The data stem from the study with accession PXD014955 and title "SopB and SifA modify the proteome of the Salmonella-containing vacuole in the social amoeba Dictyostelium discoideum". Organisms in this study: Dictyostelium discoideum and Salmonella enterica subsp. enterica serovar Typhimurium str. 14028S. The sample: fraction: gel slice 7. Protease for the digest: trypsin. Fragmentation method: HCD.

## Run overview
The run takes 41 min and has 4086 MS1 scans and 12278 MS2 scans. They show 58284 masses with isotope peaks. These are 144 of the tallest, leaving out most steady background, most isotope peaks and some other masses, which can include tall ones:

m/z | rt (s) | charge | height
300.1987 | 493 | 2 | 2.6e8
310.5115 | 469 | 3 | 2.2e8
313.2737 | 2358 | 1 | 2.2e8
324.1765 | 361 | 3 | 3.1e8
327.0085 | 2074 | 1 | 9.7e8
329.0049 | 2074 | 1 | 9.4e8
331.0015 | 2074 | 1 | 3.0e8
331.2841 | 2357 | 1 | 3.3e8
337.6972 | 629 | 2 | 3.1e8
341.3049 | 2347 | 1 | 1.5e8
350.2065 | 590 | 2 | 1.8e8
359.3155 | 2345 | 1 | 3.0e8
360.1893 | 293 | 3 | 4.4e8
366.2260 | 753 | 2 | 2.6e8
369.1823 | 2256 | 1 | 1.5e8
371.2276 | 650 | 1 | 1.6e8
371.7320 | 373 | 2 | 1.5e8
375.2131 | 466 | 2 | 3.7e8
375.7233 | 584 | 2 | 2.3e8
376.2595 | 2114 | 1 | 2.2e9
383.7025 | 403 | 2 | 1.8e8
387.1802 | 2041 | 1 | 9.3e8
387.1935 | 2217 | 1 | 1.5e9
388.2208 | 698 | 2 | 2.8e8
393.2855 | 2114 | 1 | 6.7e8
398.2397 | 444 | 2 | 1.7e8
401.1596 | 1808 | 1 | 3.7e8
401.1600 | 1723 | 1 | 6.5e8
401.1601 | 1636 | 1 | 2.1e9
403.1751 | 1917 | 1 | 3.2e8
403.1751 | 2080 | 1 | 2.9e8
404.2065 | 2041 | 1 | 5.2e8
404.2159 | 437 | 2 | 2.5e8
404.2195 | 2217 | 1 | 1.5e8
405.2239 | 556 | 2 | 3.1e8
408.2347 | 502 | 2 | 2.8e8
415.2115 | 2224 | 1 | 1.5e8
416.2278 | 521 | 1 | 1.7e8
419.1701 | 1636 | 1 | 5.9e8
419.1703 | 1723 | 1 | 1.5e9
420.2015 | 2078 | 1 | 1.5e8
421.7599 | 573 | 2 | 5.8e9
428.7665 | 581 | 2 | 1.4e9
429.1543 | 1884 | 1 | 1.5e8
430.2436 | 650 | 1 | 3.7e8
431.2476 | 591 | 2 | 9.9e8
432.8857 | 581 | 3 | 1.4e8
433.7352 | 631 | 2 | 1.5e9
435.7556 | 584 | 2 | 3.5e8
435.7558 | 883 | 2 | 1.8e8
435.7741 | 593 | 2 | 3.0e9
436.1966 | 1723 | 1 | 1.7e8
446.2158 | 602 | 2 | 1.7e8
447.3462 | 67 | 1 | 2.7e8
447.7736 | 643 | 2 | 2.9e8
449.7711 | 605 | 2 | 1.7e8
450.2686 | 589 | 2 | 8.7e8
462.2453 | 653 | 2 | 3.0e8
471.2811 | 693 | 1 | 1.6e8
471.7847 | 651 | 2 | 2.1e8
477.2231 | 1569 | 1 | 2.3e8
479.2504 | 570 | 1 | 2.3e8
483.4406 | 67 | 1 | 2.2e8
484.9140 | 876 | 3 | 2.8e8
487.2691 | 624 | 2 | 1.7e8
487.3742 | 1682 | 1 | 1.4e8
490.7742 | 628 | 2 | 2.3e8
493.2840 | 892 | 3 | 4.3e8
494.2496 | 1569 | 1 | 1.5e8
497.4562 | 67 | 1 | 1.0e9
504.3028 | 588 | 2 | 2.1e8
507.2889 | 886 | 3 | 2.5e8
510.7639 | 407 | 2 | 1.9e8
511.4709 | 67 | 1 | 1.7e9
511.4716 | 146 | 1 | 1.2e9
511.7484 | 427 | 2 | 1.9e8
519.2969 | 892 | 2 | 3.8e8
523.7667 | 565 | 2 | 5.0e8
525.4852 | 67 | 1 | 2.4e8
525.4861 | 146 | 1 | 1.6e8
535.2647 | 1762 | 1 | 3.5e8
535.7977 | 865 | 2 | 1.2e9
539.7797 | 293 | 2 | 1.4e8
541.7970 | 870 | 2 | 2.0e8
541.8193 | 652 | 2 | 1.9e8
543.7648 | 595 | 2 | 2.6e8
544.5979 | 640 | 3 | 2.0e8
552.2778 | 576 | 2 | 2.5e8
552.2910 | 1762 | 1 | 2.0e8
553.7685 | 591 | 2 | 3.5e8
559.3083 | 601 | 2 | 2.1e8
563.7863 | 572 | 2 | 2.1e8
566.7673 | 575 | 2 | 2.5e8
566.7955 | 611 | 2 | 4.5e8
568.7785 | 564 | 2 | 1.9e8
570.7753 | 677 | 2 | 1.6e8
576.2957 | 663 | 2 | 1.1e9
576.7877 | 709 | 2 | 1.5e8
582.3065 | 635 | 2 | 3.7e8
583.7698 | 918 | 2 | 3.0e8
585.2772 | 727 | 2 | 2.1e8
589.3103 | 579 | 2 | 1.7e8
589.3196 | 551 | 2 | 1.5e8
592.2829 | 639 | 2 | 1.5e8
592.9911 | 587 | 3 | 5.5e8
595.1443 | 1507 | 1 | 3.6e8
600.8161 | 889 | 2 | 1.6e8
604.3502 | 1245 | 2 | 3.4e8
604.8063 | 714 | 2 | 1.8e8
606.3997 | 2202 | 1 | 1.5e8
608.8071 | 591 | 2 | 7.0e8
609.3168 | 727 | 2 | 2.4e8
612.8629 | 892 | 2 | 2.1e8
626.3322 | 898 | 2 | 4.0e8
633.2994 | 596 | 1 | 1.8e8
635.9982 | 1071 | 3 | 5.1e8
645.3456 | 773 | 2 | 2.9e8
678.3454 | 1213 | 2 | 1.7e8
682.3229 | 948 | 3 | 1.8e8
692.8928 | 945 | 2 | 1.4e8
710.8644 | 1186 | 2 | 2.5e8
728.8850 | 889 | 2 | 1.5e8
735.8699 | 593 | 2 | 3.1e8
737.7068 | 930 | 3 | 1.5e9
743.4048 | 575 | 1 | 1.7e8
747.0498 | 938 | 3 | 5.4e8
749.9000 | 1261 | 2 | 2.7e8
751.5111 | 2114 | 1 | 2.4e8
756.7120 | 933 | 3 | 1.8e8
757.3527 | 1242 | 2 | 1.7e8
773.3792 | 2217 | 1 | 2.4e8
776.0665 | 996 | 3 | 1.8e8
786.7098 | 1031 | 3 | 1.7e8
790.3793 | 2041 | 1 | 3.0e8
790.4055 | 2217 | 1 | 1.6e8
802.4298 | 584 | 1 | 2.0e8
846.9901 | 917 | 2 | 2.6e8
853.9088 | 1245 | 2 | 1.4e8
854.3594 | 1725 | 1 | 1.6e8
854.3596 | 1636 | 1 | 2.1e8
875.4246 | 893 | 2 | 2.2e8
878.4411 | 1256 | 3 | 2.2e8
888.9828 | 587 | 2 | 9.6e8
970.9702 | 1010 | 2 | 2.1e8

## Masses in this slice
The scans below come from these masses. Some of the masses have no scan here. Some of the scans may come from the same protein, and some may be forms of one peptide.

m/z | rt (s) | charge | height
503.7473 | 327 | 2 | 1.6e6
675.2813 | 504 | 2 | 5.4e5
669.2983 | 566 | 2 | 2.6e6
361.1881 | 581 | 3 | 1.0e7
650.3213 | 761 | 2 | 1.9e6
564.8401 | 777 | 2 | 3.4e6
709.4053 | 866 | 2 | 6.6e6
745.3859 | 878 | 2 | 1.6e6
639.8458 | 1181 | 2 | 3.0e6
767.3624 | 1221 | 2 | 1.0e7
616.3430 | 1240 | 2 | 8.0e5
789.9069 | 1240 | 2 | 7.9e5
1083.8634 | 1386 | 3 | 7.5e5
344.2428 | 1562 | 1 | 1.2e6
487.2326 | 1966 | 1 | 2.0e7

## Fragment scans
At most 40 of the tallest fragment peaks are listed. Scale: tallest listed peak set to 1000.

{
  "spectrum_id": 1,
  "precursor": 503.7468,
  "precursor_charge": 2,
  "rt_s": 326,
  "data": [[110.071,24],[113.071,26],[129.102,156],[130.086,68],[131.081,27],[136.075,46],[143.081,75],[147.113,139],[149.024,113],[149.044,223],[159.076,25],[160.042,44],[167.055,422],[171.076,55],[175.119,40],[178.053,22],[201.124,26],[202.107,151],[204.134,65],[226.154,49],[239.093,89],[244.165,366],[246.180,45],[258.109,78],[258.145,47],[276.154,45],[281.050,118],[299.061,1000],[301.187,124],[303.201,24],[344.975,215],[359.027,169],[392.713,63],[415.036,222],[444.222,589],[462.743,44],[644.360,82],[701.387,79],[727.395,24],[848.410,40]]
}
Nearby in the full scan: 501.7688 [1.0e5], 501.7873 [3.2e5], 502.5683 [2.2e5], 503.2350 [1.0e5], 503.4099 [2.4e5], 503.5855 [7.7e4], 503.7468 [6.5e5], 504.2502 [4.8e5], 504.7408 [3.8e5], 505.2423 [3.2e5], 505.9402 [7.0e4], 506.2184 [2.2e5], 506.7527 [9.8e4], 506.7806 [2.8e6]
Proposed sequence: GTM(+15.99)GTE(+57.02)IPK
How sure: moderate
From: Sucraseferredoxin-like family protein (DDB_G0270420, Q55BP2), if the peptide is right
Explained peaks:
y1-H2O	129.102
y1-NH3	130.086
a2	131.081
y1	147.113
b2	159.076
y2-H2O	226.154
y2	244.165
y5	644.360
y6	701.387
y7	848.410

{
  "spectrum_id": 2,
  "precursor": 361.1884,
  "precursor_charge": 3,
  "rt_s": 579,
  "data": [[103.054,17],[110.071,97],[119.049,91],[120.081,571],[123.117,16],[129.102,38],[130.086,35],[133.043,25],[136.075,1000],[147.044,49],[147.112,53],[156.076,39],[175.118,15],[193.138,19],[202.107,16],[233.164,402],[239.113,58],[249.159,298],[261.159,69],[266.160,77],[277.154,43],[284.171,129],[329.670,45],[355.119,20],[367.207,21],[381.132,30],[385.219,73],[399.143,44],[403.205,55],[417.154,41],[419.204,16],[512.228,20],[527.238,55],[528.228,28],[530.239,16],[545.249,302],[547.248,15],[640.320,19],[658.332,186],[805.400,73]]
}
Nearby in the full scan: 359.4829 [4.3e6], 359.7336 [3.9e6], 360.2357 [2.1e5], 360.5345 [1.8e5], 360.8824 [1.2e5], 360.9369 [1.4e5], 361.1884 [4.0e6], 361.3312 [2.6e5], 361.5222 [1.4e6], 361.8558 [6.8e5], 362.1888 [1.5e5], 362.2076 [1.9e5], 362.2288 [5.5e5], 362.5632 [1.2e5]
Proposed sequence: YIFIC(+57.02)THK
How sure: very strong
From: Sucraseferredoxin-like family protein (DDB_G0270420, Q55BP2)
Explained peaks:
imm. H	110.071
imm. F	120.081
y1-H2O	129.102
y1-NH3	130.086
imm. C(cam)	133.043
imm. Y	136.075
y1	147.112
int IF-CO	233.164
int TH	239.113
a2	249.159
int IF	261.159
y2-H2O	266.160
b2	277.154
y2	284.171
y5 2+	329.670
y3-H2O	367.207
int C(+57.02)TH-H2O	381.132
y3	385.219
int C(+57.02)TH	399.143
y6 2+	403.205
int IC(+57.02)TH	512.228
y4-H2O	527.238
y4-NH3	528.228
y4	545.249
y5-H2O	640.320
y5	658.332
y6	805.400

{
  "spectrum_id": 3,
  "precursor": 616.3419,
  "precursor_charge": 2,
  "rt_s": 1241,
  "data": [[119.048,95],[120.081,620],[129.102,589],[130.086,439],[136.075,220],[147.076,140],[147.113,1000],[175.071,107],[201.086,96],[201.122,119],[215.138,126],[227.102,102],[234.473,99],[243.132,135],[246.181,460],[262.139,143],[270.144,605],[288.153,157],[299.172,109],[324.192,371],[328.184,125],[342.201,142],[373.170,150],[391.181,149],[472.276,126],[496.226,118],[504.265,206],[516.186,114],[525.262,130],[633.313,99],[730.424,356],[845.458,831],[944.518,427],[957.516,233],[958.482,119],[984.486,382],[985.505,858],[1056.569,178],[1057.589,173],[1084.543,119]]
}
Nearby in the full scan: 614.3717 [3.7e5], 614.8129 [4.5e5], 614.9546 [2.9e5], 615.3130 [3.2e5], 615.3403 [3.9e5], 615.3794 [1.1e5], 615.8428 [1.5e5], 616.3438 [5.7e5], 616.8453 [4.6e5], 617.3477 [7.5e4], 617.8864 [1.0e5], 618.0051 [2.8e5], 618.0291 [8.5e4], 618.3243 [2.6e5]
Proposed sequence: SSLVDLLLEDK
How sure: very strong
From: Eukaryotic translation initiation factor 3 subunit E (eif3E, Q54CC5)
Explained peaks:
y1-H2O	129.102
y1-NH3	130.086
a2	147.076
y1	147.113
b2	175.071
int SL	201.122
int LE-CO	215.138
int LE	243.132
y2	262.139
b3-H2O	270.144
b3	288.153
int LVD	328.184
int DLL	342.201
y3-H2O	373.170
y3	391.181
y4	504.265
y6	730.424
y7	845.458
y8	944.518

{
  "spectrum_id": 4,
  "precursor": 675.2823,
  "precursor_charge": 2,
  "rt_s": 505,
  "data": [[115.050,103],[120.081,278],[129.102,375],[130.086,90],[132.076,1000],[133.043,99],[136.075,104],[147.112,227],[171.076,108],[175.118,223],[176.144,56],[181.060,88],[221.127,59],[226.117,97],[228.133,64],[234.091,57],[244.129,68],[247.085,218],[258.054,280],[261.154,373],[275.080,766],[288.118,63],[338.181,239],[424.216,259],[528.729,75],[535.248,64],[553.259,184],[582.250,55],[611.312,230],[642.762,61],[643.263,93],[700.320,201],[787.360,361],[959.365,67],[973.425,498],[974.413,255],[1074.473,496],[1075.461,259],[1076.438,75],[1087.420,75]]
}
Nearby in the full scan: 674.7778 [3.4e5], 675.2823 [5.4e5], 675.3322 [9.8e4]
Proposed sequence: NC(+57.02)TGESFEYNK picked at isotope +1
How sure: strong
From: Calcium-dependent cell adhesion molecule 1 (cadA, P54657)
Explained peaks:
imm. F	120.081
y1-H2O	129.102
y1-NH3	130.086
imm. C(cam)	133.043
imm. Y	136.075
y1	147.112
y2-NH3	244.129
a2	247.085
b2-NH3	258.054
y2	261.154
b2	275.080
int TGE	288.118
y3	424.216
y9-H2O 2+	528.729
y4-H2O	535.248
y4	553.259
y5	700.320
y6	787.360
y8	973.425
y9	1074.473

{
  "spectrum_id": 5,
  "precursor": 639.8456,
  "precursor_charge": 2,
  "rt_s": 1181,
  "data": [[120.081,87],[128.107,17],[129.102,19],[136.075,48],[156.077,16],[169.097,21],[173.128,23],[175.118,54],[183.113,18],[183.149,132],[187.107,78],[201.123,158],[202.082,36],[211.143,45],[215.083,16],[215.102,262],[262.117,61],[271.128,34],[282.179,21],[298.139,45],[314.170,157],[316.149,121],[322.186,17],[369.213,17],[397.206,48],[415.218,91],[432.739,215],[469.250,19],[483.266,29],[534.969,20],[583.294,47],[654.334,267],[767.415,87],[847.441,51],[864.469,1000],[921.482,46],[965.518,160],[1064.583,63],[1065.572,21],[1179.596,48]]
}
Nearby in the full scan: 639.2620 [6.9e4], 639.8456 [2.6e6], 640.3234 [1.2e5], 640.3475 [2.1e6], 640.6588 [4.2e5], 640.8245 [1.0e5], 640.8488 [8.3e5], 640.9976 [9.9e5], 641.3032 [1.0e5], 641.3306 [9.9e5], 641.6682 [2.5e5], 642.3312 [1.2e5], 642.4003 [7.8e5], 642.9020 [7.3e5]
Proposed sequence: VDVTPIANFFR
How sure: very strong
From: Methylenetetrahydrofolate dehydrogenase [NAD(+)] (thfA, Q86KU6)
Explained peaks:
imm. F	120.081
int VT-CO	173.128
y1	175.118
int VT-H2O	183.113
int PI-CO	183.149
a2	187.107
int VT	201.123
int PI	211.143
b2	215.102
int NF	262.117
int PIA	282.179
int DVT-H2O	298.139
b3	314.170
int DVT	316.149
y2	322.186
b4-H2O	397.206
b4	415.218
y7 2+	432.739
y3	469.250
y8 2+	483.266
y4	583.294
y5	654.334
y6	767.415
y7-NH3	847.441
y7	864.469
y8	965.518
y9	1064.583

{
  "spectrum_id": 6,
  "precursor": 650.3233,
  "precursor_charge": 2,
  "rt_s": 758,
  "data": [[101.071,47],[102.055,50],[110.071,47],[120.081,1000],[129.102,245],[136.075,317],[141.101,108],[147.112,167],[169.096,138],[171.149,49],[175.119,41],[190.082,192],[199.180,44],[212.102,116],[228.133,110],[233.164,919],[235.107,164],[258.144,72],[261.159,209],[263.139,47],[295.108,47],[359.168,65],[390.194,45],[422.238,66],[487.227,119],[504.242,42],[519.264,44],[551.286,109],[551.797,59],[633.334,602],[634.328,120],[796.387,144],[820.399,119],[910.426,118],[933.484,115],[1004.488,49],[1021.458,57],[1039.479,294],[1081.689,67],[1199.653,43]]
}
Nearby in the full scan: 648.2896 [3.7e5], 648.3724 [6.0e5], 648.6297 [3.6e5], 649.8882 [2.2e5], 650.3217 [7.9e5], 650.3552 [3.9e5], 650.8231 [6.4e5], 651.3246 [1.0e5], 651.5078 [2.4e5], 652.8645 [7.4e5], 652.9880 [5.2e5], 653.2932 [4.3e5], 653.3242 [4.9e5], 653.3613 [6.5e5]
Proposed sequence: FIENYPNFQK
How sure: strong
From: Vacuolar protein sorting-associated protein 45 (vps45, Q54GE3)
Explained peaks:
imm. Q	101.071
imm. E	102.055
imm. F	120.081
y1-H2O	129.102
imm. Y	136.075
y1	147.112
int PN	212.102
a2	233.164
y2-NH3	258.144
b2	261.159
int PNF	359.168
y3	422.238
int PNFQ	487.227
b4	504.242
y5	633.334
y8	1039.479

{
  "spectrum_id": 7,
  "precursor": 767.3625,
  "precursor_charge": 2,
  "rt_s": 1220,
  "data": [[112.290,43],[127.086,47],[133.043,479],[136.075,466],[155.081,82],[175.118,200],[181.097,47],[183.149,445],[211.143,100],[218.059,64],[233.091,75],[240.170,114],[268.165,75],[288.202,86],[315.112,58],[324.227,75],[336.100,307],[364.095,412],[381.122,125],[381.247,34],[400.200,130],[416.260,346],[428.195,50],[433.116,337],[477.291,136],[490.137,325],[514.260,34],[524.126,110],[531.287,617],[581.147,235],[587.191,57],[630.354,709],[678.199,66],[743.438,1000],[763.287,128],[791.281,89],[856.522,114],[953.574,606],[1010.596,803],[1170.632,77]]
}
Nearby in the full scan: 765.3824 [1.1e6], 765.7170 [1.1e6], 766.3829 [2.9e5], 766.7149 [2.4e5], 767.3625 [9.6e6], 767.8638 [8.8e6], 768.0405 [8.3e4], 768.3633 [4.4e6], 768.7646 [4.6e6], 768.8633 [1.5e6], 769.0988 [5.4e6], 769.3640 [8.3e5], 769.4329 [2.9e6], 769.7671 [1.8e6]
Proposed sequence: C(+39.99)GYC(+57.02)GPILVDQLR
How sure: moderate
From: Sucraseferredoxin-like family protein (DDB_G0270420, Q55BP2), if the peptide is right
Explained peaks:
int GP-CO	127.086
imm. C(cam)	133.043
imm. Y	136.075
int GP	155.081
y1	175.118
int PI-CO	183.149
int PI	211.143
int C(+57.02)G	218.059
int GPI	268.165
y2	288.202
int C(+57.02)GP	315.112
int PIL	324.227
a3	336.100
b3	364.095
int GYC(+57.02)	381.122
int GPIL	381.247
y3	416.260
int C(+57.02)GPI	428.195
y8 2+	477.291
y4-NH3	514.260
b4	524.126
y4	531.287
b5	581.147
y5	630.354
b6	678.199
y6	743.438
a7	763.287
b7	791.281
y7	856.522
y8	953.574
y9	1010.596
y10	1170.632

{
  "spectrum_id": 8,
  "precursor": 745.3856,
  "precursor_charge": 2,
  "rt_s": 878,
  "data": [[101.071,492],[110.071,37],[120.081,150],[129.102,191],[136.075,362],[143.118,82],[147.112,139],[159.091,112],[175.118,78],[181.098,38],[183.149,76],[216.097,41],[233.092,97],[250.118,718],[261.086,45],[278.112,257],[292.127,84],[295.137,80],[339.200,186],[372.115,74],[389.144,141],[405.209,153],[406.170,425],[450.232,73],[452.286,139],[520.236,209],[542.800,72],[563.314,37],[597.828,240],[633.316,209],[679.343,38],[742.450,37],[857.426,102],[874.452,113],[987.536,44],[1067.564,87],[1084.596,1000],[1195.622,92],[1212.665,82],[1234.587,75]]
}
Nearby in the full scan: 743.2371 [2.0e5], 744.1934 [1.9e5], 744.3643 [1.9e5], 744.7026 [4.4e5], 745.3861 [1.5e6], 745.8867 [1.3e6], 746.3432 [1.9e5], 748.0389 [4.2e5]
Proposed sequence: NYQPLQLIDNGSK
How sure: very strong
From: glucose-6-phosphate 1-epimerase (DDB_G0277669, Q54ZC6)
Explained peaks:
imm. Q	101.071
y1-H2O	129.102
imm. Y	136.075
y1	147.112
a2	250.118
b2-NH3	261.086
b2	278.112
int YQ	292.127
int QPL	339.200
b3-NH3	389.144
y4	405.209
b3	406.170
int PLQL	452.286
y5	520.236
y10 2+	542.800
y11-H2O 2+	597.828
y6	633.316
y8-NH3	857.426
y8	874.452
y9	987.536
b9-H2O	1067.564
y10	1084.596
y11-NH3	1195.622
y11	1212.665

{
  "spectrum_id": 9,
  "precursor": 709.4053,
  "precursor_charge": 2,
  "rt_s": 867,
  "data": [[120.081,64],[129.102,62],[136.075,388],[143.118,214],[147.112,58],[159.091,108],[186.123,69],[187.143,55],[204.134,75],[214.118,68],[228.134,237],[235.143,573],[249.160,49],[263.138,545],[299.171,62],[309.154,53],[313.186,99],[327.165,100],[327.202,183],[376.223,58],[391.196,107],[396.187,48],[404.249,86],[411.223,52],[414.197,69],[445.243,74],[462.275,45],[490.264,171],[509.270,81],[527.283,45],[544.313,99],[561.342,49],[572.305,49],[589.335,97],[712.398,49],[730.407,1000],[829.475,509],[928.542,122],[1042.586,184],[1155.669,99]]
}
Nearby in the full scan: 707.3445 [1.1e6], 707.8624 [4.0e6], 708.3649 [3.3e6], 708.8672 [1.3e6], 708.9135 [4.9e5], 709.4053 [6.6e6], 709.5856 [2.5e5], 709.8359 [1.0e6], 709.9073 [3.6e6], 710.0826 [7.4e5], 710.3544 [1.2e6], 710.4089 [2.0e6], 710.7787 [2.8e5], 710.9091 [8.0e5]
Proposed sequence: VYLNVVPTQSIGK
How sure: very strong
From: glucose-6-phosphate 1-epimerase (DDB_G0277669, Q54ZC6)
Explained peaks:
y1-H2O	129.102
imm. Y	136.075
y1	147.112
y2-H2O	186.123
y2	204.134
int NV	214.118
int LN	228.134
a2	235.143
b2	263.138
int PTQ-H2O	309.154
int NVV	313.186
int PTQ	327.165
int LNV	327.202
b3	376.223
int YLN	391.196
y4	404.249
int PTQS	414.197
b4	490.264
int PTQSI	527.283
a5	561.342
b5-NH3	572.305
b5	589.335
y7-H2O	712.398
y7	730.407
y8	829.475
y9	928.542
y10	1042.586
y11	1155.669

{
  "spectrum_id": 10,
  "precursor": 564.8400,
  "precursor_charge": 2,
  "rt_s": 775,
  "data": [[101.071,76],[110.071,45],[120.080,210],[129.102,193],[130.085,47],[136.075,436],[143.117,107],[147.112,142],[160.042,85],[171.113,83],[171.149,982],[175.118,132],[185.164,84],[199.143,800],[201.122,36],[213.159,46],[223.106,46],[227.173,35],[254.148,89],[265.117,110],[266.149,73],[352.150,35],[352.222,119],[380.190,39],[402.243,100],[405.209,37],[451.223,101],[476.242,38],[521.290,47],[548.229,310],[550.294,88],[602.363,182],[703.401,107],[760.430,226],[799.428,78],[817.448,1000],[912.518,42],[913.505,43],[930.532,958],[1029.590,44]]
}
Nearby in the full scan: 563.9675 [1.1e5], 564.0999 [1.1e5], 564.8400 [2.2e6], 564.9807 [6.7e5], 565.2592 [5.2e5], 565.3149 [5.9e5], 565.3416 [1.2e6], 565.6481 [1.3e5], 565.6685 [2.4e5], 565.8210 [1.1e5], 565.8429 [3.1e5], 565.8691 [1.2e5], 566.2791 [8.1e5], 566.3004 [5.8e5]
Proposed sequence: VVLGGTSILNR
How sure: very strong
From: Vacuolar protein sorting-associated protein 45 (vps45, Q54GE3)
Explained peaks:
int LG-CO	143.117
int LG	171.113
a2	171.149
y1	175.118
int VL-CO	185.164
b2	199.143
int SI	201.122
int VL	213.159
int IL	227.173
y3	402.243
y5	602.363
y6	703.401
y7	760.430
y8-H2O	799.428
y8	817.448
y9-H2O	912.518
y9-NH3	913.505
y9	930.532
y10	1029.590

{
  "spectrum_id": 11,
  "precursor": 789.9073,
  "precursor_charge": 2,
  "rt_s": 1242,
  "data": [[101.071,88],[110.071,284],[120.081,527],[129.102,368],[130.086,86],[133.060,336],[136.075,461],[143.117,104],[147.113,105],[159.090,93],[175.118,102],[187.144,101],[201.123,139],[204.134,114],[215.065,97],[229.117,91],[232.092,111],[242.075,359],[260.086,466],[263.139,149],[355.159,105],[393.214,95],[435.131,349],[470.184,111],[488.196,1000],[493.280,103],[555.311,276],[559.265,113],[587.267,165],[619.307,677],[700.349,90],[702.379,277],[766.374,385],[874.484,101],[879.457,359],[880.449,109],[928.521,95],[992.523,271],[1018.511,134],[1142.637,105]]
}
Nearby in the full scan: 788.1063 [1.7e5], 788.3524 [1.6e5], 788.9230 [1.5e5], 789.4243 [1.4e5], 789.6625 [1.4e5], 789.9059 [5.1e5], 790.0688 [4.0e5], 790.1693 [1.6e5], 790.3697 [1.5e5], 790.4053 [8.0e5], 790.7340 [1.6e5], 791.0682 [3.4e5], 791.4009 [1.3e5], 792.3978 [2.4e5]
Proposed sequence: (+57.02)-DSLDVIIFPEM(+15.99)VK
How sure: weak
Close rivals: D(+57.02)SLDVIIFPEM(+15.99)VK [very weak]
From: Sucraseferredoxin-like family protein (DDB_G0270420, Q55BP2), if the peptide is right
Explained peaks for the leading candidate:
imm. F	120.081
y1-H2O	129.102
y1-NH3	130.086
y1	147.113
int SL	201.123
int LD	229.117
a2	232.092
b2-H2O	242.075
b2	260.086
b3-H2O	355.159
y3	393.214
b4-H2O	470.184
b4	488.196
y5-CH4SO	555.311
a5	559.265
b5	587.267
y5	619.307
b6	700.349
y6-CH4SO	702.379
y6	766.374
y7	879.457
y10-CH4SO	1142.637

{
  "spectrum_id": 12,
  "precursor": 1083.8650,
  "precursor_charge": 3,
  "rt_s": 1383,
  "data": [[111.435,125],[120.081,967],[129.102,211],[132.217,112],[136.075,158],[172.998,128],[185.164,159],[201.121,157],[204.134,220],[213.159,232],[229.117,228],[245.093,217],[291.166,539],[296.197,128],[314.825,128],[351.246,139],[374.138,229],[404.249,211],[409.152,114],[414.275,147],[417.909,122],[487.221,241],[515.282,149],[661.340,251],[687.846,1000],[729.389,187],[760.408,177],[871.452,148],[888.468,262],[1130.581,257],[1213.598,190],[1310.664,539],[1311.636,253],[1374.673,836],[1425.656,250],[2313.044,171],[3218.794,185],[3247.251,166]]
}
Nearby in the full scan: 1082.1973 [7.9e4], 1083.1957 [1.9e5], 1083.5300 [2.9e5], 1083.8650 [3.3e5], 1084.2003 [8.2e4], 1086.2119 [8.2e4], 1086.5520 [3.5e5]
Proposed sequence: VLTYFQDNDTIDLSTFPM(+15.99)EIQVEQLSGK picked at isotope +2
How sure: strong
From: Sucraseferredoxin-like family protein (DDB_G0270420, Q55BP2)
Explained peaks:
imm. F	120.081
y1-H2O	129.102
imm. Y	136.075
a2	185.164
int LS	201.121
y2	204.134
b2	213.159
int ID	229.117
int PM(+15.99)	245.093
y3	291.166
b3-H2O	296.197
int PM(+15.99)E	374.138
y4	404.249
int PM(+15.99)EI	487.221
y5-NH3	515.282
y6	661.340
y12 2+	687.846
y7	760.408
y8-NH3	871.452
y8	888.468
y10	1130.581
y12	1374.673
b12	1425.656

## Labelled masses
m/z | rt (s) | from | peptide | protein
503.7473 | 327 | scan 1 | GTM(+15.99)GTE(+57.02)IPK (uncertain) | Sucraseferredoxin-like family protein (Q55BP2), if the peptide is right
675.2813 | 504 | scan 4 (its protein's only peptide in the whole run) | NC(+57.02)TGESFEYNK picked at isotope +1 | cadA (rests on one peptide)
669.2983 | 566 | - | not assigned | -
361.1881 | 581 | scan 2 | YIFIC(+57.02)THK | Sucraseferredoxin-like family protein (Q55BP2)
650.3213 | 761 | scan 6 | FIENYPNFQK | vps45
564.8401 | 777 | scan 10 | VVLGGTSILNR | vps45
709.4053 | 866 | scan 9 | VYLNVVPTQSIGK | glucose-6-phosphate 1-epimerase (Q54ZC6)
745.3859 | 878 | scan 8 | NYQPLQLIDNGSK | glucose-6-phosphate 1-epimerase (Q54ZC6)
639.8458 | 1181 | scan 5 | VDVTPIANFFR | thfA
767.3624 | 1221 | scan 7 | C(+39.99)GYC(+57.02)GPILVDQLR (uncertain) | Sucraseferredoxin-like family protein (Q55BP2), if the peptide is right
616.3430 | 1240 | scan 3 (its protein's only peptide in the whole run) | SSLVDLLLEDK | eif3E (rests on one peptide)
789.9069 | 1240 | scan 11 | (+57.02)-DSLDVIIFPEM(+15.99)VK (uncertain) | Sucraseferredoxin-like family protein (Q55BP2), if the peptide is right
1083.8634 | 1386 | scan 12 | VLTYFQDNDTIDLSTFPM(+15.99)EIQVEQLSGK picked at isotope +2 | Sucraseferredoxin-like family protein (Q55BP2)
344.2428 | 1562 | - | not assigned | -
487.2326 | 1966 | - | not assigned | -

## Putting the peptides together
- Scans 2 and 12: 2 peptides of Sucraseferredoxin-like family protein (DDB_G0270420, Q55BP2). These scans cover residues 190-225 of its 321 residues. Scans 1, 7 and 11 may belong here too.
- Scans 6 and 10: 2 peptides of Vacuolar protein sorting-associated protein 45 (vps45, Q54GE3). These scans cover residues 316-325 and 531-541 of its 563 residues.
- Scans 8 and 9: 2 peptides of glucose-6-phosphate 1-epimerase (DDB_G0277669, Q54ZC6). These scans cover residues 230-255 of its 328 residues.